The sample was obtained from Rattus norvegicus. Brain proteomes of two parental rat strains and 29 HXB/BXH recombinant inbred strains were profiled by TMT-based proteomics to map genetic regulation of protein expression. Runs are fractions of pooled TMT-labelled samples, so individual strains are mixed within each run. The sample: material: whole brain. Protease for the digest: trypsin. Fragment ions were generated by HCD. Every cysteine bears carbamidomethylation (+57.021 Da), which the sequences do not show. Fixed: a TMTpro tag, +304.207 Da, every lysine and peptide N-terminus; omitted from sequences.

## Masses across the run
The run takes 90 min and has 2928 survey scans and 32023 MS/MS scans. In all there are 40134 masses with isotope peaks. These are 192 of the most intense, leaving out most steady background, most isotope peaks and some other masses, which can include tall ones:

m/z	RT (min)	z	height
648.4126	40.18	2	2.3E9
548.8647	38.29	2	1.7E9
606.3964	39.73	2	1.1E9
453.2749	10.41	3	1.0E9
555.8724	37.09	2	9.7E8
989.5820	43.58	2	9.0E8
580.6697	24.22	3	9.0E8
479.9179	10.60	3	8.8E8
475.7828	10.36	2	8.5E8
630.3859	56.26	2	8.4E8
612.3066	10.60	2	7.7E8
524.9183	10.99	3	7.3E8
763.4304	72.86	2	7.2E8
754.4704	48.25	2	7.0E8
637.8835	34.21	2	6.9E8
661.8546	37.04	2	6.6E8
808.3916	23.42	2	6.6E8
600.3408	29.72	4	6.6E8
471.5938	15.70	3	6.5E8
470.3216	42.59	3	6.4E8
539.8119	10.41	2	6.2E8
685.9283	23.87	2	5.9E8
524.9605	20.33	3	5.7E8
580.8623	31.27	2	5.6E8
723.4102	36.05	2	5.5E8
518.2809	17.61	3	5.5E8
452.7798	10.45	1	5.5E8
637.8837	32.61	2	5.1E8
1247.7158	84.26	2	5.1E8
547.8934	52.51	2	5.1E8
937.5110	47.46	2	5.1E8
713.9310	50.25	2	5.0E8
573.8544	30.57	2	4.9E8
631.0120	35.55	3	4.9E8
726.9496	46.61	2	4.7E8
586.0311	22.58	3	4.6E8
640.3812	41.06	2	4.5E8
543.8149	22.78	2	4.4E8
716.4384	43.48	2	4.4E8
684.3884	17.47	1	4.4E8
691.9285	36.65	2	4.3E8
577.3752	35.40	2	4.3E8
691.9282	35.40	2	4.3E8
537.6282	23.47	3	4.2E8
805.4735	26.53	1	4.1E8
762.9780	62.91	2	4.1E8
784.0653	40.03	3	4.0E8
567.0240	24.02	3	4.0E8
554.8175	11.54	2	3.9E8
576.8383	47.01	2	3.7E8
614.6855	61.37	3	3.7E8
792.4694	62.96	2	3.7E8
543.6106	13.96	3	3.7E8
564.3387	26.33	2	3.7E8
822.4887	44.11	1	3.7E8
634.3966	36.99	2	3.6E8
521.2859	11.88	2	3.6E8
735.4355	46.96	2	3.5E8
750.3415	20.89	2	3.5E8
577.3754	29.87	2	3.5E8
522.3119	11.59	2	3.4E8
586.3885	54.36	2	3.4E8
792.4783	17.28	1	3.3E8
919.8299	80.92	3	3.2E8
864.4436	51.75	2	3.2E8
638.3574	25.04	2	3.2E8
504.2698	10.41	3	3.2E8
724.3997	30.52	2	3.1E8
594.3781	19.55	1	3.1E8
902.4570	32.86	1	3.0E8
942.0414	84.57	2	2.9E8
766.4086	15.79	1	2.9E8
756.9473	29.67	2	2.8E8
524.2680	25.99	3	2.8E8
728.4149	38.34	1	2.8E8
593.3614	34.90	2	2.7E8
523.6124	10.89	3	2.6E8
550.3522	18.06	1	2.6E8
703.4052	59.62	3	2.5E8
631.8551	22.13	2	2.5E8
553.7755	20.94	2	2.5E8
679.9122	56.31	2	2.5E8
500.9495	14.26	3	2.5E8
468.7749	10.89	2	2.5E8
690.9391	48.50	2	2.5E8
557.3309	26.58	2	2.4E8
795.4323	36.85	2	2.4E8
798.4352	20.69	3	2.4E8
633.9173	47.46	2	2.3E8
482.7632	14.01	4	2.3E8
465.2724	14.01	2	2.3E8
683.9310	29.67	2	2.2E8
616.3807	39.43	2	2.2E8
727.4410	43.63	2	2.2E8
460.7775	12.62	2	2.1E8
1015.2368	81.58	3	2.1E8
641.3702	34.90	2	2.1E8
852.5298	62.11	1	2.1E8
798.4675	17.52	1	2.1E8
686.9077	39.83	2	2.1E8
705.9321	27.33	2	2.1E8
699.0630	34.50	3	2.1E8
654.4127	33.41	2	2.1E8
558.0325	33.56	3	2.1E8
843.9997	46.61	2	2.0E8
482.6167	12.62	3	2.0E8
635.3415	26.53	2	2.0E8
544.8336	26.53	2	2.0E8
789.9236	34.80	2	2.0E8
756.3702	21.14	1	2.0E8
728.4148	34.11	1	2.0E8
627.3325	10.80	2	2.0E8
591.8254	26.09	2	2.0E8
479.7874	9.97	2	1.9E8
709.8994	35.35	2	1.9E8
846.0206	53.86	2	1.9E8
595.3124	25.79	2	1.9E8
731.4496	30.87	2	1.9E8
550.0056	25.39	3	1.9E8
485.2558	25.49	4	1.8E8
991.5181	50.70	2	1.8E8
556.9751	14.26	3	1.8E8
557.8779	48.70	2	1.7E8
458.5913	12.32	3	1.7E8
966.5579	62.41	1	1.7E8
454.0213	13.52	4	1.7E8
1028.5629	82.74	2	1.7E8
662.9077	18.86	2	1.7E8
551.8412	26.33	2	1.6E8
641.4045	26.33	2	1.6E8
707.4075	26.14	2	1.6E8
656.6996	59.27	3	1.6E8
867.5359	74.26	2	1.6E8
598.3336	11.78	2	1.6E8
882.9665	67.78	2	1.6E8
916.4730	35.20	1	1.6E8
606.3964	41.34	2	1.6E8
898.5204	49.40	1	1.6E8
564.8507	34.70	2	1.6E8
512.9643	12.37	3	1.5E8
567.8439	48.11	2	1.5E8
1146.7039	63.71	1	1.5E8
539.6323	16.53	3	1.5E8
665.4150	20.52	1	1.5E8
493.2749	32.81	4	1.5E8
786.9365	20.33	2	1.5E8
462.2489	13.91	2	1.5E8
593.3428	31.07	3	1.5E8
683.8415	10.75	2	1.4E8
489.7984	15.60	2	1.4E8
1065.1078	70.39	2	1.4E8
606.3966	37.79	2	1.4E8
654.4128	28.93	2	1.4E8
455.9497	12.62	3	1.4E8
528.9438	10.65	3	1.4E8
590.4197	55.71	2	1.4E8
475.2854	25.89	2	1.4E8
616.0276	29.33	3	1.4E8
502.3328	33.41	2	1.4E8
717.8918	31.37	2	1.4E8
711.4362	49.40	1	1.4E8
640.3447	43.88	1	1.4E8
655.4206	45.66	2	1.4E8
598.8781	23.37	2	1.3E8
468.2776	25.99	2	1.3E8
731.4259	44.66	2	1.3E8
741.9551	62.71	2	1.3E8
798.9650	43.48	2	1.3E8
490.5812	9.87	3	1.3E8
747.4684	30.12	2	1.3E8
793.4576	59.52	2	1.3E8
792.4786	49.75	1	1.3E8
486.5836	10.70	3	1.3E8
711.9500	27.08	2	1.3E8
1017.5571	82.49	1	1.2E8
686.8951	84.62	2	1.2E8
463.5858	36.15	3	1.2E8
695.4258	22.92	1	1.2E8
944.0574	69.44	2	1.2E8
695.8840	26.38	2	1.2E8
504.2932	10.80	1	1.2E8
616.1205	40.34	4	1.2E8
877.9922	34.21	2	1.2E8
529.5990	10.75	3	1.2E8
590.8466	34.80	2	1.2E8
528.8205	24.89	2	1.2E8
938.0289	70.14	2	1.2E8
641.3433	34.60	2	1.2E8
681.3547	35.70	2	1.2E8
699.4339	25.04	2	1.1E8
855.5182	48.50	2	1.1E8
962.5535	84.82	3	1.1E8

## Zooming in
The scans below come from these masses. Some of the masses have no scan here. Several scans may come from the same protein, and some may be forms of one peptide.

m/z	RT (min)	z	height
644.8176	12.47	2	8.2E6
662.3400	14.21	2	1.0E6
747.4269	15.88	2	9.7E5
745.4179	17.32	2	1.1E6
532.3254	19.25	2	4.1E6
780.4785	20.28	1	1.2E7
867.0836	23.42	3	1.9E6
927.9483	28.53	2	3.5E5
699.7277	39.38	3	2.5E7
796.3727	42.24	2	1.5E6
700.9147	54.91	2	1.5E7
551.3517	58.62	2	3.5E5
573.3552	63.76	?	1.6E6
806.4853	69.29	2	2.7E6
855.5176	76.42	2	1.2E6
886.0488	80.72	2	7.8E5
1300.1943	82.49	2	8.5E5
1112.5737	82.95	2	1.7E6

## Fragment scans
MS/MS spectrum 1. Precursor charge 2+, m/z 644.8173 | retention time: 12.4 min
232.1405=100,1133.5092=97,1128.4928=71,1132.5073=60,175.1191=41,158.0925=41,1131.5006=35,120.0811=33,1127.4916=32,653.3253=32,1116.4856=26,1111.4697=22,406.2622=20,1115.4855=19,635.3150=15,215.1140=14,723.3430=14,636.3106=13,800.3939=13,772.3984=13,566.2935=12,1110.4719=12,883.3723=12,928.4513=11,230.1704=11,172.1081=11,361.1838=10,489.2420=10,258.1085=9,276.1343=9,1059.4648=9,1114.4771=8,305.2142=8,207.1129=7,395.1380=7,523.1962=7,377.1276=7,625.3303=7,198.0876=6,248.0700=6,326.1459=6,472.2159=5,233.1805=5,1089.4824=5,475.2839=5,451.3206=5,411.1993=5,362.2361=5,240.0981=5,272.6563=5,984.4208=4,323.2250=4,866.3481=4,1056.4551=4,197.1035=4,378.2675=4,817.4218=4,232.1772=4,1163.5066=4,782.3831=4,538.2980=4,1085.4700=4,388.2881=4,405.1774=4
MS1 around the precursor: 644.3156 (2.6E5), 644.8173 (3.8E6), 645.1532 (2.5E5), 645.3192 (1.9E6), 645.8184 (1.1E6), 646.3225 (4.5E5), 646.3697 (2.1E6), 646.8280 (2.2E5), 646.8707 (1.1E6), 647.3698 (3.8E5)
ID: TCSFQEGR
Probability correct: 99%
Annotation:
232.1405=100 = y2,1133.5092=97 = none,1128.4928=71 = none,1132.5073=60 = none,175.1191=41 = y1,158.0925=41 = y1-17,1131.5006=35 = none,120.0811=33 = imm F,1127.4916=32 = none,653.3253=32 = b3,1116.4856=26 = none,1111.4697=22 = none,406.2622=20 = b1,1115.4855=19 = none,635.3150=15 = b3-18,215.1140=14 = y2-17,723.3430=14 = y6,636.3106=13 = y5,800.3939=13 = b4,772.3984=13 = a4,566.2935=12 = b2,1110.4719=12 = none,883.3723=12 = y7,928.4513=11 = b5,230.1704=11 = none,172.1081=11 = none,361.1838=10 = y3,489.2420=10 = y4,258.1085=9 = internal QE,276.1343=9 = internal FQ,1059.4648=9 = none,1114.4771=8 = none,305.2142=8 = cleaved tag,207.1129=7 = none,395.1380=7 = internal CSF,523.1962=7 = internal CSFQ,377.1276=7 = internal CSF-18,625.3303=7 = a3,198.0876=6 = none,248.0700=6 = internal CS,326.1459=6 = none,472.2159=5 = y4-17,233.1805=5 = none,1089.4824=5 = none,475.2839=5 = none,451.3206=5 = none,411.1993=5 = none,362.2361=5 = none,240.0981=5 = internal QE-18,272.6563=5 = none,984.4208=4 = none,323.2250=4 = none,866.3481=4 = y7-17,1056.4551=4 = none,197.1035=4 = none,378.2675=4 = a1,817.4218=4 = none,232.1772=4 = none,1163.5066=4 = none,782.3831=4 = b4-18,538.2980=4 = a2,1085.4700=4 = none,388.2881=4 = none,405.1774=4 = internal FQE

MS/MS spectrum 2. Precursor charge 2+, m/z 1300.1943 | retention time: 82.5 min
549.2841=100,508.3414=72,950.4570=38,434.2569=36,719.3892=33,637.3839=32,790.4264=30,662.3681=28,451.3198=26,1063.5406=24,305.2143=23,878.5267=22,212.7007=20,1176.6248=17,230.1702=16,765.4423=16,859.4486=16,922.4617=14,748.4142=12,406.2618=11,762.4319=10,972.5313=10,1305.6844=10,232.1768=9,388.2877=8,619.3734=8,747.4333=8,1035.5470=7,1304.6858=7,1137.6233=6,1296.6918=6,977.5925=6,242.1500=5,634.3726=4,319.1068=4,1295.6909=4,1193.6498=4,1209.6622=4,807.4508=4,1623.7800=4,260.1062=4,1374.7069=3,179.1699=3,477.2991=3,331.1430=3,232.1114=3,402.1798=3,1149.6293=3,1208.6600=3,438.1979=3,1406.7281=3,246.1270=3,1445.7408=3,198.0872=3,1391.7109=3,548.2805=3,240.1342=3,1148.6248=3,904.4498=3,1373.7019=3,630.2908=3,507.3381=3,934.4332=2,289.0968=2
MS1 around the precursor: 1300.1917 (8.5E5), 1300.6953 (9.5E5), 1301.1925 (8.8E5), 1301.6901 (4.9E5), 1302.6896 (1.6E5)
ID: EDLGACLLQSACVLQEGK
Probability correct: 99%
Annotation:
549.2841=100 = b2,508.3414=72 = y2,950.4570=38 = b6,434.2569=36 = b1,719.3892=33 = b4,637.3839=32 = y3,790.4264=30 = b5,662.3681=28 = b3,451.3198=26 = y1,1063.5406=24 = b7,305.2143=23 = cleaved tag,878.5267=22 = y5,212.7007=20 = none,1176.6248=17 = b8,230.1702=16 = none,765.4423=16 = y4,859.4486=16 = none,922.4617=14 = a6,748.4142=12 = y4-17,406.2618=11 = a1,762.4319=10 = a5,972.5313=10 = none,1305.6844=10 = b9 13C,232.1768=9 = none,388.2877=8 = none,619.3734=8 = y3-18,747.4333=8 = y4-18,1035.5470=7 = a7,1304.6858=7 = b9,1137.6233=6 = y7,1296.6918=6 = y9 13C,977.5925=6 = y6,242.1500=5 = internal LQ,634.3726=4 = a3,319.1068=4 = internal SAC,1295.6909=4 = y9,1193.6498=4 = none,1209.6622=4 = y8 13C,807.4508=4 = none,1623.7800=4 = none,260.1062=4 = internal CV,1374.7069=3 = b10-18 13C,179.1699=3 = none,477.2991=3 = none,331.1430=3 = internal ACV,232.1114=3 = internal CV-28,402.1798=3 = internal LGAC,1149.6293=3 = a8 13C,1208.6600=3 = y8,438.1979=3 = none,1406.7281=3 = y10-17,246.1270=3 = none,1445.7408=3 = none,198.0872=3 = none,1391.7109=3 = b10,548.2805=3 = none,240.1342=3 = none,1148.6248=3 = a8,904.4498=3 = none,1373.7019=3 = b10-18,630.2908=3 = none,507.3381=3 = none,934.4332=2 = none,289.0968=2 = internal GAC

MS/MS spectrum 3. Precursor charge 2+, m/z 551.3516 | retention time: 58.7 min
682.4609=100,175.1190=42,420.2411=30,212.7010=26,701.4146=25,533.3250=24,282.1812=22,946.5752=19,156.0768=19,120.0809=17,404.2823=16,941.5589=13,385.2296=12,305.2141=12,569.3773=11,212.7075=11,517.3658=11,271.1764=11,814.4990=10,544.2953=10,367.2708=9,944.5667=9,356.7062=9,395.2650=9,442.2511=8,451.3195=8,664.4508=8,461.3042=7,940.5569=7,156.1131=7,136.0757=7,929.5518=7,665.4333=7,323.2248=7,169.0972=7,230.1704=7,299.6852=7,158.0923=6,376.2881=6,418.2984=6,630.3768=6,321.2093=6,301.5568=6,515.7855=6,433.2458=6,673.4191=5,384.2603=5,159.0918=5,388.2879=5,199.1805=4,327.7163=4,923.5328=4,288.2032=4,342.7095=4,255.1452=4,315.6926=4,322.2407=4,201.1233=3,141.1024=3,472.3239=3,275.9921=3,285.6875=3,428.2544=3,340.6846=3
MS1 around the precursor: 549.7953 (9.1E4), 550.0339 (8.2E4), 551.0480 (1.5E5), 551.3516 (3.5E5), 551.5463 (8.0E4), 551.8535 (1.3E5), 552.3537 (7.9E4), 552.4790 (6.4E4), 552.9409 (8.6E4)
ID: DLPALLR
Probability correct: 99%
Annotation:
682.4609=100 = y6,175.1190=42 = y1,420.2411=30 = b1,212.7010=26 = none,701.4146=25 = b4,533.3250=24 = b2,282.1812=22 = internal LPA,946.5752=19 = none,156.0768=19 = none,120.0809=17 = none,404.2823=16 = none,941.5589=13 = none,385.2296=12 = none,305.2141=12 = cleaved tag,569.3773=11 = y5,212.7075=11 = none,517.3658=11 = none,271.1764=11 = y2-17,814.4990=10 = b5,544.2953=10 = none,367.2708=9 = none,944.5667=9 = none,356.7062=9 = none,395.2650=9 = internal LPAL,442.2511=8 = none,451.3195=8 = none,664.4508=8 = none,461.3042=7 = none,940.5569=7 = none,156.1131=7 = none,136.0757=7 = none,929.5518=7 = none,665.4333=7 = y6-17,323.2248=7 = none,169.0972=7 = internal PA,230.1704=7 = none,299.6852=7 = none,158.0923=6 = y1-17,376.2881=6 = none,418.2984=6 = none,630.3768=6 = b3,321.2093=6 = none,301.5568=6 = none,515.7855=6 = none,433.2458=6 = none,673.4191=5 = a4,384.2603=5 = y3-17,159.0918=5 = none,388.2879=5 = none,199.1805=4 = none,327.7163=4 = none,923.5328=4 = none,288.2032=4 = y2,342.7095=4 = none,255.1452=4 = none,315.6926=4 = none,322.2407=4 = none,201.1233=3 = none,141.1024=3 = internal PA-28,472.3239=3 = y4,275.9921=3 = none,285.6875=3 = none,428.2544=3 = none,340.6846=3 = none

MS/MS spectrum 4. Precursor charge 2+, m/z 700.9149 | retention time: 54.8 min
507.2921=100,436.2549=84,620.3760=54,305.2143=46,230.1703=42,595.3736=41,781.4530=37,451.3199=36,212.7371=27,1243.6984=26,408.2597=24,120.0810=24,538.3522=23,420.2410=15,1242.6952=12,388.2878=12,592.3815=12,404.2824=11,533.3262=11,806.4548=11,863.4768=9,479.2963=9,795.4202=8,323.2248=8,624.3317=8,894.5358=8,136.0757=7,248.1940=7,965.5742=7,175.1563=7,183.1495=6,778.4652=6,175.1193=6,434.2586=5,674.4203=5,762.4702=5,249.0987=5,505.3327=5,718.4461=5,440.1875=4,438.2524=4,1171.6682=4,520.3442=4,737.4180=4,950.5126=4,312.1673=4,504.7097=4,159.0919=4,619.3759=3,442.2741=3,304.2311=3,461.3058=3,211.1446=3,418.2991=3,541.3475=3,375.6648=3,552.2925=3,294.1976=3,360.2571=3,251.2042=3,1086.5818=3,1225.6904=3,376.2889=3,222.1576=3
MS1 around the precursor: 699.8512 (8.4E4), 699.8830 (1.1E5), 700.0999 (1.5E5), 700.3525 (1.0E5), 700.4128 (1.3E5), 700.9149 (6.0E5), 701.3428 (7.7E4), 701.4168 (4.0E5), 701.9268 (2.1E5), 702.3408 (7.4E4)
ID: MAIWGSK
Probability correct: 99%
Annotation:
507.2921=100 = b2,436.2549=84 = b1,620.3760=54 = b3,305.2143=46 = cleaved tag,230.1703=42 = none,595.3736=41 = y3,781.4530=37 = y4,451.3199=36 = y1,212.7371=27 = none,1243.6984=26 = none,408.2597=24 = a1,120.0810=24 = none,538.3522=23 = y2,420.2410=15 = none,1242.6952=12 = none,388.2878=12 = none,592.3815=12 = a3,404.2824=11 = none,533.3262=11 = none,806.4548=11 = b4,863.4768=9 = b5,479.2963=9 = a2,795.4202=8 = none,323.2248=8 = none,624.3317=8 = none,894.5358=8 = y5,136.0757=7 = none,248.1940=7 = none,965.5742=7 = y6,175.1563=7 = none,183.1495=6 = none,778.4652=6 = a4,175.1193=6 = none,434.2586=5 = none,674.4203=5 = none,762.4702=5 = none,249.0987=5 = none,505.3327=5 = none,718.4461=5 = none,440.1875=4 = none,438.2524=4 = none,1171.6682=4 = none,520.3442=4 = y2-18,737.4180=4 = none,950.5126=4 = b6,312.1673=4 = none,504.7097=4 = none,159.0919=4 = imm W,619.3759=3 = none,442.2741=3 = none,304.2311=3 = none,461.3058=3 = none,211.1446=3 = none,418.2991=3 = none,541.3475=3 = none,375.6648=3 = none,552.2925=3 = none,294.1976=3 = none,360.2571=3 = none,251.2042=3 = none,1086.5818=3 = none,1225.6904=3 = none,376.2889=3 = none,222.1576=3 = none

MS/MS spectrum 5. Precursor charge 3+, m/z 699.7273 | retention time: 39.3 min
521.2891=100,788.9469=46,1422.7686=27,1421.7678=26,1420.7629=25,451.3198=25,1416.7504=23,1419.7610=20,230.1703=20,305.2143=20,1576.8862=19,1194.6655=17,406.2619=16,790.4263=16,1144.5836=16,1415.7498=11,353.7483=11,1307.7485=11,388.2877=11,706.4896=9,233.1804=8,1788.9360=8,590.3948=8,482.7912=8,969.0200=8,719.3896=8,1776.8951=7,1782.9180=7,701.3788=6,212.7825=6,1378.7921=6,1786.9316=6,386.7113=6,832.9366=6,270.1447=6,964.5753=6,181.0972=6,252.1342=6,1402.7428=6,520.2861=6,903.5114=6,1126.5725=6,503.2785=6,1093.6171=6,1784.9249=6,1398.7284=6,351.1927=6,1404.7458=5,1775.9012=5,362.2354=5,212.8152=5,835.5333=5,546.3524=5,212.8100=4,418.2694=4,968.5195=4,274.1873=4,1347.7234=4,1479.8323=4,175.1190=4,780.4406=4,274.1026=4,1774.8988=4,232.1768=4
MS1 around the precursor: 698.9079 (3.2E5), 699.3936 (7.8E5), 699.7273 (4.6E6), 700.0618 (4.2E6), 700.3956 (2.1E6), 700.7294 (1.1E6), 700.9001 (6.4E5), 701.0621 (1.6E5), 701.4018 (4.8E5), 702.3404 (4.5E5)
ID: TDPTALTEEEVRK
Probability correct: 99%
Annotation:
521.2891=100 = b2,788.9469=46 = y11(2+),1422.7686=27 = none,1421.7678=26 = none,1420.7629=25 = none,451.3198=25 = y1,1416.7504=23 = none,1419.7610=20 = none,230.1703=20 = none,305.2143=20 = cleaved tag,1576.8862=19 = y11,1194.6655=17 = y7,406.2619=16 = b1,790.4263=16 = b5,1144.5836=16 = none,1415.7498=11 = none,353.7483=11 = y3(2+),1307.7485=11 = y8,388.2877=11 = none,706.4896=9 = y3,233.1804=8 = none,1788.9360=8 = none,590.3948=8 = y2-17,482.7912=8 = y5(2+),969.0200=8 = none,719.3896=8 = b4,1776.8951=7 = none,1782.9180=7 = none,701.3788=6 = b4-18,212.7825=6 = none,1378.7921=6 = y9,1786.9316=6 = none,386.7113=6 = none,832.9366=6 = none,270.1447=6 = internal PTA,964.5753=6 = y5,181.0972=6 = none,252.1342=6 = internal PTA-18,1402.7428=6 = none,520.2861=6 = none,903.5114=6 = b6,1126.5725=6 = none,503.2785=6 = b2-18,1093.6171=6 = y6,1784.9249=6 = none,1398.7284=6 = none,351.1927=6 = none,1404.7458=5 = none,1775.9012=5 = none,362.2354=5 = none,212.8152=5 = none,835.5333=5 = y4,546.3524=5 = none,212.8100=4 = none,418.2694=4 = y4(2+),968.5195=4 = none,274.1873=4 = none,1347.7234=4 = none,1479.8323=4 = y10,175.1190=4 = none,780.4406=4 = y11-17(2+),274.1026=4 = none,1774.8988=4 = none,232.1768=4 = none

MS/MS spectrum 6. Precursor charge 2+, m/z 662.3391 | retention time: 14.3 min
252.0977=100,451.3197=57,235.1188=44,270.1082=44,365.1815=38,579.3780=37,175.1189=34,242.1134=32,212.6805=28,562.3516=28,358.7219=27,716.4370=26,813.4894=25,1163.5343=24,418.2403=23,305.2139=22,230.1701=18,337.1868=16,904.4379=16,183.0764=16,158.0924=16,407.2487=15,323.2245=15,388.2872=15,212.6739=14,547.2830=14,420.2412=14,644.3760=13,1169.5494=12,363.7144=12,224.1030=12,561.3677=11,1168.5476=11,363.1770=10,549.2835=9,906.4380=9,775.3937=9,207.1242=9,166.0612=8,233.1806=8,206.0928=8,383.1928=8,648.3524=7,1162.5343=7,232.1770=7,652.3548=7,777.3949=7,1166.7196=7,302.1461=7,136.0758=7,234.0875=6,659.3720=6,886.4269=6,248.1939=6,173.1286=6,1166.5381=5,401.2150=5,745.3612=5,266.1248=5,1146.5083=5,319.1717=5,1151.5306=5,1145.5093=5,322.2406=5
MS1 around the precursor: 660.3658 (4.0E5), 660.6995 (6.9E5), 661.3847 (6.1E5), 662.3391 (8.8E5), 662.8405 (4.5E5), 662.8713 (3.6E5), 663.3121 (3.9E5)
ID: DEVEEVGSR
Probability correct: 99%
Annotation:
252.0977=100 = none,451.3197=57 = none,235.1188=44 = none,270.1082=44 = none,365.1815=38 = none,579.3780=37 = none,175.1189=34 = y1,242.1134=32 = none,212.6805=28 = none,562.3516=28 = none,358.7219=27 = none,716.4370=26 = none,813.4894=25 = none,1163.5343=24 = none,418.2403=23 = y4,305.2139=22 = cleaved tag,230.1701=18 = none,337.1868=16 = none,904.4379=16 = y8,183.0764=16 = none,158.0924=16 = y1-17,407.2487=15 = none,323.2245=15 = none,388.2872=15 = none,212.6739=14 = none,547.2830=14 = y5,420.2412=14 = b1,644.3760=13 = none,1169.5494=12 = none,363.7144=12 = none,224.1030=12 = none,561.3677=11 = none,1168.5476=11 = none,363.1770=10 = none,549.2835=9 = b2,906.4380=9 = b5,775.3937=9 = y7,207.1242=9 = none,166.0612=8 = none,233.1806=8 = none,206.0928=8 = none,383.1928=8 = none,648.3524=7 = b3,1162.5343=7 = none,232.1770=7 = none,652.3548=7 = none,777.3949=7 = b4,1166.7196=7 = none,302.1461=7 = y3-17,136.0758=7 = none,234.0875=6 = none,659.3720=6 = none,886.4269=6 = y8-18,248.1939=6 = none,173.1286=6 = none,1166.5381=5 = none,401.2150=5 = y4-17,745.3612=5 = none,266.1248=5 = none,1146.5083=5 = none,319.1717=5 = y3,1151.5306=5 = none,1145.5093=5 = none,322.2406=5 = none

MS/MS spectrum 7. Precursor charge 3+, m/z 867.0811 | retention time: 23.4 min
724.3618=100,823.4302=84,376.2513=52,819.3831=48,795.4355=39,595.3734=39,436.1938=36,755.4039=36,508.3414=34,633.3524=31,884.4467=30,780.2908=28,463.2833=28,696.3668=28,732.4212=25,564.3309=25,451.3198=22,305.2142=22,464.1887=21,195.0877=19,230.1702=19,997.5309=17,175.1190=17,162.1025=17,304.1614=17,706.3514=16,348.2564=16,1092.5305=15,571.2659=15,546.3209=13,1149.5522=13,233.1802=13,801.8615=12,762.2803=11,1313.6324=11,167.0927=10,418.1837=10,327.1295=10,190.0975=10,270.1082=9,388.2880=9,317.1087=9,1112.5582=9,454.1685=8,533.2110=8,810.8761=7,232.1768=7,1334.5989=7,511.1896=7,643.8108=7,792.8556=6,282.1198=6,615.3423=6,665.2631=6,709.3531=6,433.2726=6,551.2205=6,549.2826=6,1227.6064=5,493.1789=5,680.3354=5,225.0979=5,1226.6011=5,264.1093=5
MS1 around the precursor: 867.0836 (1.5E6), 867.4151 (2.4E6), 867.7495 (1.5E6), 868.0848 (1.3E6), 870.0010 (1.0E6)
ID: ASTCVPGDGHSNDIECSGK
Probability correct: 99%
Annotation:
724.3618=100 = b4,823.4302=84 = b5,376.2513=52 = b1,819.3831=48 = none,795.4355=39 = a5,595.3734=39 = y3,436.1938=36 = none,755.4039=36 = y4,508.3414=34 = y2,633.3524=31 = none,884.4467=30 = y5,780.2908=28 = none,463.2833=28 = b2,696.3668=28 = a4,732.4212=25 = none,564.3309=25 = b3,451.3198=22 = y1,305.2142=22 = cleaved tag,464.1887=21 = internal PGDGH,195.0877=19 = internal GH,230.1702=19 = none,997.5309=17 = y6,175.1190=17 = none,162.1025=17 = none,304.1614=17 = none,706.3514=16 = b4-18,348.2564=16 = a1,1092.5305=15 = b8,571.2659=15 = none,546.3209=13 = b3-18,1149.5522=13 = b9,233.1802=13 = none,801.8615=12 = b13(2+),762.2803=11 = none,1313.6324=11 = y9,167.0927=10 = internal GH-28,418.1837=10 = none,327.1295=10 = internal PGDG,190.0975=10 = none,270.1082=9 = internal PGD,388.2880=9 = none,317.1087=9 = internal SND,1112.5582=9 = y7,454.1685=8 = internal HSND,533.2110=8 = none,810.8761=7 = none,232.1768=7 = none,1334.5989=7 = none,511.1896=7 = none,643.8108=7 = b10(2+),792.8556=6 = b13-18(2+),282.1198=6 = internal GHS,615.3423=6 = none,665.2631=6 = none,709.3531=6 = none,433.2726=6 = none,551.2205=6 = internal PGDGHS,549.2826=6 = none,1227.6064=5 = y8 13C,493.1789=5 = none,680.3354=5 = none,225.0979=5 = internal HS,1226.6011=5 = y8,264.1093=5 = internal GHS-18

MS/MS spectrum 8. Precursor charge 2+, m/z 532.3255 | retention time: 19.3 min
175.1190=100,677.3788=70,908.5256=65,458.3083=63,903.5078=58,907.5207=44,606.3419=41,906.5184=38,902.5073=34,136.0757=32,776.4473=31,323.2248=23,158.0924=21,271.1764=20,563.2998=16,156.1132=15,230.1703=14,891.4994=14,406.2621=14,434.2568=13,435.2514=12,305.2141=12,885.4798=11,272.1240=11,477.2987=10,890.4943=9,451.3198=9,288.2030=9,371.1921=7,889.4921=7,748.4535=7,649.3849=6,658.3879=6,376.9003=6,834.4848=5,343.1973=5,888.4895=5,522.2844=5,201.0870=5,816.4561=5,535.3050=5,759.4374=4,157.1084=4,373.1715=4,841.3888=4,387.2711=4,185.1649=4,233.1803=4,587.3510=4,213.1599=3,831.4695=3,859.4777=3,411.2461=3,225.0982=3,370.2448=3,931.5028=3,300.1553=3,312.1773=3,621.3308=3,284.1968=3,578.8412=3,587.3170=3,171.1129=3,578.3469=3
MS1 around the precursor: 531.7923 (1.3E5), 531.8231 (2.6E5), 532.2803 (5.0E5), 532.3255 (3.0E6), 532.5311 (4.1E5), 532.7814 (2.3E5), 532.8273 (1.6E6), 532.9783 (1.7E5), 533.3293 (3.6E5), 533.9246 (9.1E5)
ID: TAEAVIR
Probability correct: 99%
Annotation:
175.1190=100 = y1,677.3788=70 = b4,908.5256=65 = none,458.3083=63 = y4,903.5078=58 = none,907.5207=44 = none,606.3419=41 = b3,906.5184=38 = none,902.5073=34 = none,136.0757=32 = none,776.4473=31 = b5,323.2248=23 = none,158.0924=21 = y1-17,271.1764=20 = y2-17,563.2998=16 = none,156.1132=15 = none,230.1703=14 = none,891.4994=14 = none,406.2621=14 = b1,434.2568=13 = none,435.2514=12 = none,305.2141=12 = cleaved tag,885.4798=11 = none,272.1240=11 = internal AEA,477.2987=10 = b2,890.4943=9 = none,451.3198=9 = none,288.2030=9 = y2,371.1921=7 = internal AEAV,889.4921=7 = none,748.4535=7 = a5,649.3849=6 = a4,658.3879=6 = y6,376.9003=6 = none,834.4848=5 = none,343.1973=5 = none,888.4895=5 = none,522.2844=5 = none,201.0870=5 = internal AE,816.4561=5 = none,535.3050=5 = none,759.4374=4 = none,157.1084=4 = y1-18,373.1715=4 = none,841.3888=4 = none,387.2711=4 = y3,185.1649=4 = internal VI-28,233.1803=4 = none,587.3510=4 = y5,213.1599=3 = internal VI,831.4695=3 = none,859.4777=3 = none,411.2461=3 = none,225.0982=3 = none,370.2448=3 = y3-17,931.5028=3 = none,300.1553=3 = internal EAV,312.1773=3 = none,621.3308=3 = none,284.1968=3 = internal AVI,578.8412=3 = none,587.3170=3 = none,171.1129=3 = internal AV,578.3469=3 = a3

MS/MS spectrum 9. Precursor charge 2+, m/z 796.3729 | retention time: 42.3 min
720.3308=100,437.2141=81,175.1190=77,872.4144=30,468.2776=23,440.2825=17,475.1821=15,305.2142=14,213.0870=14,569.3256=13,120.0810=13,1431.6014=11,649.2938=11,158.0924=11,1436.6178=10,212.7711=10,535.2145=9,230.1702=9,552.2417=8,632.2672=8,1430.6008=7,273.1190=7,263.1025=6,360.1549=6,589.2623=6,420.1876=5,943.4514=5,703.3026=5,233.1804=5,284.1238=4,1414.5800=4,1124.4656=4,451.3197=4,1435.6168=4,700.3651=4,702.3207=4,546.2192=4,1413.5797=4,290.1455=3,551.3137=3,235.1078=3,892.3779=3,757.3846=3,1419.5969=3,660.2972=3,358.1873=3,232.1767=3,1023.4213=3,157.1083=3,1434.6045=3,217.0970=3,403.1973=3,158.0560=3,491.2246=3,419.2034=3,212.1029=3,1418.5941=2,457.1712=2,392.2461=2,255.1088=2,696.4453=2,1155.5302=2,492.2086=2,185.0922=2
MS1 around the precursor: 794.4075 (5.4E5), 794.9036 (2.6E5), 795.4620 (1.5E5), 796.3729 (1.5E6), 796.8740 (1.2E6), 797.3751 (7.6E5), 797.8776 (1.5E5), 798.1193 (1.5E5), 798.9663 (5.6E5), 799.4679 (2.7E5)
ID: YTMGDAPDFDR
Probability correct: 99%
Annotation:
720.3308=100 = y6,437.2141=81 = y3,175.1190=77 = y1,872.4144=30 = b5,468.2776=23 = b1,440.2825=17 = a1,475.1821=15 = internal PDFD,305.2142=14 = cleaved tag,213.0870=14 = internal PD,569.3256=13 = b2,120.0810=13 = imm F,1431.6014=11 = none,649.2938=11 = y5,158.0924=11 = y1-17,1436.6178=10 = none,212.7711=10 = none,535.2145=9 = y4-17,230.1702=9 = none,552.2417=8 = y4,632.2672=8 = y5-17,1430.6008=7 = none,273.1190=7 = y2-17,263.1025=6 = internal DF,360.1549=6 = internal PDF,589.2623=6 = none,420.1876=5 = y3-17,943.4514=5 = b6,703.3026=5 = y6-17,233.1804=5 = none,284.1238=4 = internal DAP,1414.5800=4 = none,1124.4656=4 = y10,451.3197=4 = none,1435.6168=4 = none,700.3651=4 = b3,702.3207=4 = y6-18,546.2192=4 = none,1413.5797=4 = none,290.1455=3 = y2,551.3137=3 = b2-18,235.1078=3 = internal DF-28,892.3779=3 = y8,757.3846=3 = b4,1419.5969=3 = none,660.2972=3 = none,358.1873=3 = none,232.1767=3 = none,1023.4213=3 = y9,157.1083=3 = y1-18,1434.6045=3 = none,217.0970=3 = none,403.1973=3 = none,158.0560=3 = none,491.2246=3 = none,419.2034=3 = y3-18,212.1029=3 = none,1418.5941=2 = none,457.1712=2 = none,392.2461=2 = none,255.1088=2 = none,696.4453=2 = none,1155.5302=2 = b8,492.2086=2 = none,185.0922=2 = internal PD-28

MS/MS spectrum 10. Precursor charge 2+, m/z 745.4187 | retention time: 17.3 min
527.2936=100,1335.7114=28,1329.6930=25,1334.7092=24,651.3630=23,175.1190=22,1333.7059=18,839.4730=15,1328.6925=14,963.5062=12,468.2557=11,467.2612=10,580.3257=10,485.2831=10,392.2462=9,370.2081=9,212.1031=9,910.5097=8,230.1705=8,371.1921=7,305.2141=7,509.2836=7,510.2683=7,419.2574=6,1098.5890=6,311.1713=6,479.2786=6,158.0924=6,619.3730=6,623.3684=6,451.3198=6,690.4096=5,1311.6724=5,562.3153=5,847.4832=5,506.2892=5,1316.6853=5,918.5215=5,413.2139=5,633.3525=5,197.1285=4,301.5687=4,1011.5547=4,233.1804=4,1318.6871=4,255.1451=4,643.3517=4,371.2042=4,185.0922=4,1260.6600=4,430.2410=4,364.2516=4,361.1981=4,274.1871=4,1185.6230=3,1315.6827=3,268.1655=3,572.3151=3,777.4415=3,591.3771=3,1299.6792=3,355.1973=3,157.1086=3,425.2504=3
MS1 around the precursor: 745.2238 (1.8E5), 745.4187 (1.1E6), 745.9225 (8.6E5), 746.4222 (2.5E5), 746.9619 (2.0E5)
ID: SSTAPVASPNVR
Probability correct: 99%
Annotation:
527.2936=100 = none,1335.7114=28 = none,1329.6930=25 = none,1334.7092=24 = none,651.3630=23 = b4,175.1190=22 = y1,1333.7059=18 = none,839.4730=15 = y8,1328.6925=14 = none,963.5062=12 = none,468.2557=11 = y4-17,467.2612=10 = none,580.3257=10 = b3,485.2831=10 = y4,392.2462=9 = b1,370.2081=9 = none,212.1031=9 = none,910.5097=8 = y9,230.1705=8 = none,371.1921=7 = none,305.2141=7 = cleaved tag,509.2836=7 = none,510.2683=7 = none,419.2574=6 = none,1098.5890=6 = y11,311.1713=6 = internal PNV,479.2786=6 = b2,158.0924=6 = y1-17,619.3730=6 = none,623.3684=6 = a4,451.3198=6 = none,690.4096=5 = none,1311.6724=5 = none,562.3153=5 = b3-18,847.4832=5 = b6,506.2892=5 = none,1316.6853=5 = none,918.5215=5 = b7,413.2139=5 = none,633.3525=5 = b4-18,197.1285=4 = none,301.5687=4 = none,1011.5547=4 = y10,233.1804=4 = none,1318.6871=4 = none,255.1451=4 = none,643.3517=4 = y6,371.2042=4 = y3-17,185.0922=4 = none,1260.6600=4 = none,430.2410=4 = none,364.2516=4 = a1,361.1981=4 = none,274.1871=4 = y2,1185.6230=3 = none,1315.6827=3 = none,268.1655=3 = internal APV,572.3151=3 = y5,777.4415=3 = none,591.3771=3 = none,1299.6792=3 = none,355.1973=3 = internal PVAS,157.1086=3 = y1-18,425.2504=3 = none

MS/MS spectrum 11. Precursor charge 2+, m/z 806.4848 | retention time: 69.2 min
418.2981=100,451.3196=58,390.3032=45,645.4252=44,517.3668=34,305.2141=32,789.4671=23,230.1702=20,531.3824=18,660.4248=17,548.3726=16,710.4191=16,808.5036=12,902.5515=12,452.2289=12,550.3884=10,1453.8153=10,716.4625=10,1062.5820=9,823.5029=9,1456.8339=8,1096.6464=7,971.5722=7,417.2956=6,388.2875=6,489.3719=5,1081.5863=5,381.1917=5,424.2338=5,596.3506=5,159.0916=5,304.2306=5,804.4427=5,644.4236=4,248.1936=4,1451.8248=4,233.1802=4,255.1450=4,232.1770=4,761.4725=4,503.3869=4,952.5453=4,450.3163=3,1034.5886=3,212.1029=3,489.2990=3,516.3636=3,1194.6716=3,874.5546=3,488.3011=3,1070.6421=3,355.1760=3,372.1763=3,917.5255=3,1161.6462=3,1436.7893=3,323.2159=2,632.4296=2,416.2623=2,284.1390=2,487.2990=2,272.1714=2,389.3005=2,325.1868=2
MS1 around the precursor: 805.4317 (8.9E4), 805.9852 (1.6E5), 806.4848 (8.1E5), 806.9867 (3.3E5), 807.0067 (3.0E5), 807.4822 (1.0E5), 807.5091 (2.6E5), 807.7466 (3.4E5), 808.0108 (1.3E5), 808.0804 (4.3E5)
ID: LIEELCVK
Probability correct: 99%
Annotation:
418.2981=100 = b1,451.3196=58 = y1,390.3032=45 = a1,645.4252=44 = none,517.3668=34 = none,305.2141=32 = cleaved tag,789.4671=23 = b4,230.1702=20 = none,531.3824=18 = b2,660.4248=17 = b3,548.3726=16 = none,710.4191=16 = y3,808.5036=12 = none,902.5515=12 = b5,452.2289=12 = none,550.3884=10 = y2,1453.8153=10 = none,716.4625=10 = none,1062.5820=9 = b6,823.5029=9 = y4,1456.8339=8 = none,1096.6464=7 = none,971.5722=7 = none,417.2956=6 = none,388.2875=6 = none,489.3719=5 = none,1081.5863=5 = y6,381.1917=5 = none,424.2338=5 = none,596.3506=5 = none,159.0916=5 = none,304.2306=5 = none,804.4427=5 = none,644.4236=4 = none,248.1936=4 = none,1451.8248=4 = none,233.1802=4 = none,255.1450=4 = none,232.1770=4 = none,761.4725=4 = a4,503.3869=4 = a2,952.5453=4 = y5,450.3163=3 = none,1034.5886=3 = a6,212.1029=3 = none,489.2990=3 = none,516.3636=3 = none,1194.6716=3 = y7,874.5546=3 = a5,488.3011=3 = none,1070.6421=3 = none,355.1760=3 = none,372.1763=3 = internal IEE,917.5255=3 = none,1161.6462=3 = b7,1436.7893=3 = none,323.2159=2 = none,632.4296=2 = a3,416.2623=2 = none,284.1390=2 = none,487.2990=2 = none,272.1714=2 = none,389.3005=2 = none,325.1868=2 = none

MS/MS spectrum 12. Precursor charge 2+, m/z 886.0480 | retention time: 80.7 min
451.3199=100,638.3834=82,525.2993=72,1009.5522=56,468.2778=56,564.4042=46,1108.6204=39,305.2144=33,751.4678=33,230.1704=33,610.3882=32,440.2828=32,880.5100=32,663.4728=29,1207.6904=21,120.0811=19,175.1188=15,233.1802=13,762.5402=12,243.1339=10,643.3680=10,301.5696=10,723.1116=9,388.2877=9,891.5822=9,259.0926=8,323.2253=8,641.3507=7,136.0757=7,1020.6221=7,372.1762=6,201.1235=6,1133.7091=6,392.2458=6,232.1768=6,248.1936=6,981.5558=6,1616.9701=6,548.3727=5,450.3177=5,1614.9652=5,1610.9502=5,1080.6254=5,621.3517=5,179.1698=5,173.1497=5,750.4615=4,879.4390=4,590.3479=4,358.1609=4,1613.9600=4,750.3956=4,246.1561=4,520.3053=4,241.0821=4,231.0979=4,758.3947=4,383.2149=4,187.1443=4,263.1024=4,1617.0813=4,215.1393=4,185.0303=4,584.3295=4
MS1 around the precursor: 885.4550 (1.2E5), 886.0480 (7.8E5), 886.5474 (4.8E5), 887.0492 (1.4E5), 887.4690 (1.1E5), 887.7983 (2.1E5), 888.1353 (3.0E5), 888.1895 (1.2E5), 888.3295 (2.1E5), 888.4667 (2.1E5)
ID: YGIIEEVVIK
Probability correct: 99%
Annotation:
451.3199=100 = y1,638.3834=82 = b3,525.2993=72 = b2,1009.5522=56 = b6,468.2778=56 = b1,564.4042=46 = y2,1108.6204=39 = b7,305.2144=33 = cleaved tag,751.4678=33 = b4,230.1704=33 = none,610.3882=32 = a3,440.2828=32 = a1,880.5100=32 = b5,663.4728=29 = y3,1207.6904=21 = b8,120.0811=19 = none,175.1188=15 = none,233.1802=13 = none,762.5402=12 = y4,243.1339=10 = internal IE,643.3680=10 = none,301.5696=10 = none,723.1116=9 = none,388.2877=9 = none,891.5822=9 = y5,259.0926=8 = internal EE,323.2253=8 = none,641.3507=7 = none,136.0757=7 = imm Y,1020.6221=7 = y6,372.1762=6 = internal IEE,201.1235=6 = none,1133.7091=6 = y7,392.2458=6 = none,232.1768=6 = none,248.1936=6 = none,981.5558=6 = a6,1616.9701=6 = none,548.3727=5 = none,450.3177=5 = none,1614.9652=5 = none,1610.9502=5 = none,1080.6254=5 = a7,621.3517=5 = none,179.1698=5 = none,173.1497=5 = none,750.4615=4 = none,879.4390=4 = none,590.3479=4 = none,358.1609=4 = internal EEV,1613.9600=4 = none,750.3956=4 = none,246.1561=4 = none,520.3053=4 = none,241.0821=4 = internal EE-18,231.0979=4 = internal EE-28,758.3947=4 = none,383.2149=4 = none,187.1443=4 = none,263.1024=4 = none,1617.0813=4 = none,215.1393=4 = internal IE-28,185.0303=4 = none,584.3295=4 = none

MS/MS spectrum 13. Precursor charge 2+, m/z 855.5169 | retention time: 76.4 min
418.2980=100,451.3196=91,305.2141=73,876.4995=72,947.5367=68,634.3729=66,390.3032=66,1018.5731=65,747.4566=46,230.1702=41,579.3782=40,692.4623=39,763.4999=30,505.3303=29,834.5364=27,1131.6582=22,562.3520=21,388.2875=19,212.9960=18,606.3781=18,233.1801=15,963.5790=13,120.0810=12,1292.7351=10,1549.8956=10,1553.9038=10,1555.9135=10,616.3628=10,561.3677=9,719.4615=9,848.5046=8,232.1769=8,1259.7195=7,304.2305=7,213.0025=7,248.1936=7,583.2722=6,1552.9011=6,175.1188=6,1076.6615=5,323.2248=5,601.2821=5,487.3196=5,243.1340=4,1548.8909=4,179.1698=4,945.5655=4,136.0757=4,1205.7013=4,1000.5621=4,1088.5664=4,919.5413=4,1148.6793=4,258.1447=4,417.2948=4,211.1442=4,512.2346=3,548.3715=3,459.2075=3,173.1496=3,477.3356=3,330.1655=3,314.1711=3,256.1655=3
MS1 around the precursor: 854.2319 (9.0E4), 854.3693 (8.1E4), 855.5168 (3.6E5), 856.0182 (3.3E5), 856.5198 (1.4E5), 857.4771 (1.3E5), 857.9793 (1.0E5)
ID: ISELEAALQK
Probability correct: 99%
Annotation:
418.2980=100 = b1,451.3196=91 = y1,305.2141=73 = cleaved tag,876.4995=72 = b5,947.5367=68 = b6,634.3729=66 = b3,390.3032=66 = a1,1018.5731=65 = b7,747.4566=46 = b4,230.1702=41 = none,579.3782=40 = y2,692.4623=39 = y3,763.4999=30 = y4,505.3303=29 = b2,834.5364=27 = y5,1131.6582=22 = b8,562.3520=21 = y2-17,388.2875=19 = none,212.9960=18 = none,606.3781=18 = a3,233.1801=15 = none,963.5790=13 = y6,120.0810=12 = none,1292.7351=10 = y9,1549.8956=10 = none,1553.9038=10 = none,1555.9135=10 = none,616.3628=10 = b3-18,561.3677=9 = y2-18,719.4615=9 = a4,848.5046=8 = a5,232.1769=8 = none,1259.7195=7 = b9,304.2305=7 = none,213.0025=7 = none,248.1936=7 = none,583.2722=6 = none,1552.9011=6 = none,175.1188=6 = none,1076.6615=5 = y7,323.2248=5 = none,601.2821=5 = none,487.3196=5 = b2-18,243.1340=4 = internal EL,1548.8909=4 = none,179.1698=4 = none,945.5655=4 = y6-18,136.0757=4 = none,1205.7013=4 = y8,1000.5621=4 = b7-18,1088.5664=4 = none,919.5413=4 = a6,1148.6793=4 = none,258.1447=4 = none,417.2948=4 = none,211.1442=4 = none,512.2346=3 = none,548.3715=3 = none,459.2075=3 = internal SELE,173.1496=3 = none,477.3356=3 = a2,330.1655=3 = internal SEL,314.1711=3 = internal LEA,256.1655=3 = internal AAL

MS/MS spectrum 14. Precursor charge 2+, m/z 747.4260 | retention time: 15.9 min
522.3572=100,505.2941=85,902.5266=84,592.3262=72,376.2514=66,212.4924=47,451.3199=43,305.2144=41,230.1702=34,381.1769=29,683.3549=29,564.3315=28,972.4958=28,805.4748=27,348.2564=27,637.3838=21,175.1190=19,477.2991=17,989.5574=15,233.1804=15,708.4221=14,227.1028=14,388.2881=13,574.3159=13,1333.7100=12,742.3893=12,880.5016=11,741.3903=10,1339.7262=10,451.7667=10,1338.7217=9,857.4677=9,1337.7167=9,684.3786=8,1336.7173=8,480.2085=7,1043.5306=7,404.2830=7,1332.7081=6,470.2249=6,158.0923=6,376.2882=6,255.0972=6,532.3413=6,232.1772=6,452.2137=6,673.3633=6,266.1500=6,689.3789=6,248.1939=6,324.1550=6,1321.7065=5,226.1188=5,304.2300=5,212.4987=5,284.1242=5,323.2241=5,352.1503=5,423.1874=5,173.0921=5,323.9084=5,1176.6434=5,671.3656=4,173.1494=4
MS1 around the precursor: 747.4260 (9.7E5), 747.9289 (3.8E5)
ID: AESPPADAK
Probability correct: 99%
Annotation:
522.3572=100 = y2,505.2941=85 = b2,902.5266=84 = y6,592.3262=72 = b3,376.2514=66 = b1,212.4924=47 = none,451.3199=43 = y1,305.2144=41 = cleaved tag,230.1702=34 = none,381.1769=29 = internal PPAD,683.3549=29 = none,564.3315=28 = a3,972.4958=28 = b7,805.4748=27 = y5,348.2564=27 = a1,637.3838=21 = y3,175.1190=19 = none,477.2991=17 = a2,989.5574=15 = y7,233.1804=15 = none,708.4221=14 = y4,227.1028=14 = none,388.2881=13 = none,574.3159=13 = b3-18,1333.7100=12 = none,742.3893=12 = none,880.5016=11 = none,741.3903=10 = none,1339.7262=10 = none,451.7667=10 = y6(2+),1338.7217=9 = none,857.4677=9 = b6,1337.7167=9 = none,684.3786=8 = none,1336.7173=8 = none,480.2085=7 = none,1043.5306=7 = b8,404.2830=7 = none,1332.7081=6 = none,470.2249=6 = none,158.0923=6 = none,376.2882=6 = none,255.0972=6 = none,532.3413=6 = none,232.1772=6 = none,452.2137=6 = internal PPADA,673.3633=6 = none,266.1500=6 = internal PPA,689.3789=6 = b4,248.1939=6 = none,324.1550=6 = none,1321.7065=5 = none,226.1188=5 = none,304.2300=5 = none,212.4987=5 = none,284.1242=5 = internal PAD,323.2241=5 = none,352.1503=5 = none,423.1874=5 = none,173.0921=5 = none,323.9084=5 = none,1176.6434=5 = none,671.3656=4 = b4-18,173.1494=4 = none

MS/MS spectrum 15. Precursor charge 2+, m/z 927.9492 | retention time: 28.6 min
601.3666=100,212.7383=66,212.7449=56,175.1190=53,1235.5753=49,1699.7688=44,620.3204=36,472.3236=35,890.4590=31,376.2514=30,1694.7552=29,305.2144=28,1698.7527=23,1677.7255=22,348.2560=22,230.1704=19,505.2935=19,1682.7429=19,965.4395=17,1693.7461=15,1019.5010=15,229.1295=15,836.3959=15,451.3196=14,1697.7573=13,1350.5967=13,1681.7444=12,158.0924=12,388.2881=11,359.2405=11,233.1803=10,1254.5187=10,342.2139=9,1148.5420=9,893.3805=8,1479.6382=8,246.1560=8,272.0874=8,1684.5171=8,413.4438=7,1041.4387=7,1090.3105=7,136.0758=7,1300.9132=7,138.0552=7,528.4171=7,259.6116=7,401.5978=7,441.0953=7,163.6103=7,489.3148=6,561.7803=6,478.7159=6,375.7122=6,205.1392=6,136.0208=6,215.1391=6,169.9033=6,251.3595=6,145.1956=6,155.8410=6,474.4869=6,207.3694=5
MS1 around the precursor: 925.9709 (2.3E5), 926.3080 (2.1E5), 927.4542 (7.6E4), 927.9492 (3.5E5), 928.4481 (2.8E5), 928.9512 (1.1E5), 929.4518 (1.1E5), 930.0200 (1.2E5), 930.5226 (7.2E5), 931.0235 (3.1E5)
ID: AEDSEESSDEILAR
Probability correct: 99%
Annotation:
601.3666=100 = y5,212.7383=66 = none,212.7449=56 = none,175.1190=53 = y1,1235.5753=49 = y11,1699.7688=44 = none,620.3204=36 = b3,472.3236=35 = y4,890.4590=31 = y8,376.2514=30 = b1,1694.7552=29 = none,305.2144=28 = cleaved tag,1698.7527=23 = none,1677.7255=22 = none,348.2560=22 = a1,230.1704=19 = none,505.2935=19 = b2,1682.7429=19 = none,965.4395=17 = b6,1693.7461=15 = none,1019.5010=15 = y9,229.1295=15 = y2-17,836.3959=15 = b5,451.3196=14 = none,1697.7573=13 = none,1350.5967=13 = y12,1681.7444=12 = none,158.0924=12 = y1-17,388.2881=11 = none,359.2405=11 = y3,233.1803=10 = none,1254.5187=10 = b9,342.2139=9 = y3-17,1148.5420=9 = y10,893.3805=8 = none,1479.6382=8 = y13,246.1560=8 = y2,272.0874=8 = none,1684.5171=8 = none,413.4438=7 = none,1041.4387=7 = none,1090.3105=7 = none,136.0758=7 = none,1300.9132=7 = none,138.0552=7 = none,528.4171=7 = none,259.6116=7 = none,401.5978=7 = none,441.0953=7 = none,163.6103=7 = none,489.3148=6 = none,561.7803=6 = none,478.7159=6 = none,375.7122=6 = none,205.1392=6 = none,136.0208=6 = none,215.1391=6 = none,169.9033=6 = none,251.3595=6 = none,145.1956=6 = none,155.8410=6 = none,474.4869=6 = none,207.3694=5 = none

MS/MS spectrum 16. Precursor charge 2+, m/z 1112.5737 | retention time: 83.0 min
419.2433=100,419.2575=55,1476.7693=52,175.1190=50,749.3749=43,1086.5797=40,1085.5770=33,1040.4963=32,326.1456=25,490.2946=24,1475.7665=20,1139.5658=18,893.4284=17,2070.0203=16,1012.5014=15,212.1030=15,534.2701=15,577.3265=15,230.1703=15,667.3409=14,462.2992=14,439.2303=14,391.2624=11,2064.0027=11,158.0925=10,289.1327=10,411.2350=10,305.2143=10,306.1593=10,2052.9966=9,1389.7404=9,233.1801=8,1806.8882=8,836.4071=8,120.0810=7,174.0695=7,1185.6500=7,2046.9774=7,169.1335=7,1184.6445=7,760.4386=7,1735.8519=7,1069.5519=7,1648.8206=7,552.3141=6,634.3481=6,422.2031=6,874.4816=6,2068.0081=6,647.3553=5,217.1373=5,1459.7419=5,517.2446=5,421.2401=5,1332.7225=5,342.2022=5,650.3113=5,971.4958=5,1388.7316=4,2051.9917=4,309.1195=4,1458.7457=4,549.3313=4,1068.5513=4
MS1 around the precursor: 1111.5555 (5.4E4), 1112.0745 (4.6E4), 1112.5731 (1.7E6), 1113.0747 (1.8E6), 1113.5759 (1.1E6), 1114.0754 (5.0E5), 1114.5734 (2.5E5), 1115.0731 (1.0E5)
ID: NASGDSGFVPNNILDIMR
Probability correct: 99%
Annotation:
419.2433=100 = y3,419.2575=55 = b1,1476.7693=52 = none,175.1190=50 = y1,749.3749=43 = b5,1086.5797=40 = y9 13C,1085.5770=33 = y9,1040.4963=32 = b8,326.1456=25 = internal PNN,490.2946=24 = b2,1475.7665=20 = y13,1139.5658=18 = b9,893.4284=17 = b7,2070.0203=16 = none,1012.5014=15 = a8,212.1030=15 = internal PN,534.2701=15 = y4,577.3265=15 = b3,230.1703=15 = none,667.3409=14 = internal PNNILD,462.2992=14 = a2,439.2303=14 = internal PNNI,391.2624=11 = a1,2064.0027=11 = none,158.0925=10 = y1-17,289.1327=10 = y2-17,411.2350=10 = none,305.2143=10 = cleaved tag,306.1593=10 = y2,2052.9966=9 = none,1389.7404=9 = none,233.1801=8 = none,1806.8882=8 = none,836.4071=8 = b6,120.0810=7 = imm F,174.0695=7 = none,1185.6500=7 = y10 13C,2046.9774=7 = none,169.1335=7 = none,1184.6445=7 = y10,760.4386=7 = y6,1735.8519=7 = none,1069.5519=7 = none,1648.8206=7 = none,552.3141=6 = internal PNNIL,634.3481=6 = b4,422.2031=6 = none,874.4816=6 = y7,2068.0081=6 = none,647.3553=5 = y5,217.1373=5 = none,1459.7419=5 = y13-17 13C,517.2446=5 = y4-17,421.2401=5 = none,1332.7225=5 = none,342.2022=5 = internal ILD,650.3113=5 = none,971.4958=5 = y8-17,1388.7316=4 = y12,2051.9917=4 = none,309.1195=4 = none,1458.7457=4 = y13-17,549.3313=4 = a3,1068.5513=4 = y9-17

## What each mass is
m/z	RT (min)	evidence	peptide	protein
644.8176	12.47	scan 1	TCSFQEGR	Plxna4
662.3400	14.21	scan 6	DEVEEVGSR	Syne1
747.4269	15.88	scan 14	AESPPADAK	Cep170
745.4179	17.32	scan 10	SSTAPVASPNVR	Pc
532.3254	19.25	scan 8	TAEAVIR	Cep170
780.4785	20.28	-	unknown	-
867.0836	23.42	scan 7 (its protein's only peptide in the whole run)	ASTCVPGDGHSNDIECSGK	Dner (rests on one peptide)
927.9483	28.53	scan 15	AEDSEESSDEILAR	Rapgef5
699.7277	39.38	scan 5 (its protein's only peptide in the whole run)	TDPTALTEEEVRK	Mthfd1l (rests on one peptide)
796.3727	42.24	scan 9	YTMGDAPDFDR	Gstm7
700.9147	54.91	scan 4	MAIWGSK	Gstm7
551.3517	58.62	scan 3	DLPALLR	Rapgef5
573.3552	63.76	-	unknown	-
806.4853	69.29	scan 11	LIEELCVK	Syne1
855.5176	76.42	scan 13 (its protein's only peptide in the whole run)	ISELEAALQK	Hook1 (rests on one peptide)
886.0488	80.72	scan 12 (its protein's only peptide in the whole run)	YGIIEEVVIK	Rbm15b (rests on one peptide)
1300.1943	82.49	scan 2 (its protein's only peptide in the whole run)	EDLGACLLQSACVLQEGK	Coa5 (rests on one peptide)
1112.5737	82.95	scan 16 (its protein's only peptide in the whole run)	NASGDSGFVPNNILDIMR	Eps8 (rests on one peptide)

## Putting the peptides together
- Scans 3 and 15: 2 peptides of Rap guanine nucleotide exchange factor 5 (Rapgef5, A0A8I6A853). These scans cover residues 51-57 and 227-240 of its 880 residues.
- Scans 4 and 9: 2 peptides of Glutathione S-transferase Mu 7 (Gstm7, P08009). These scans cover residues 33-43 and 212-218 of its 218 residues.
- Scans 6 and 11: 2 peptides of Spectrin repeat containing nuclear envelope protein 1 (Syne1, A0ABK0LEP2). These scans cover residues 1070-1077 and 3641-3649 of its 8820 residues.
- Scans 8 and 14: 2 peptides of Centrosomal protein 170 (Cep170, A0A0G2K315). These scans cover residues 468-476 and 1232-1238 of its 1650 residues.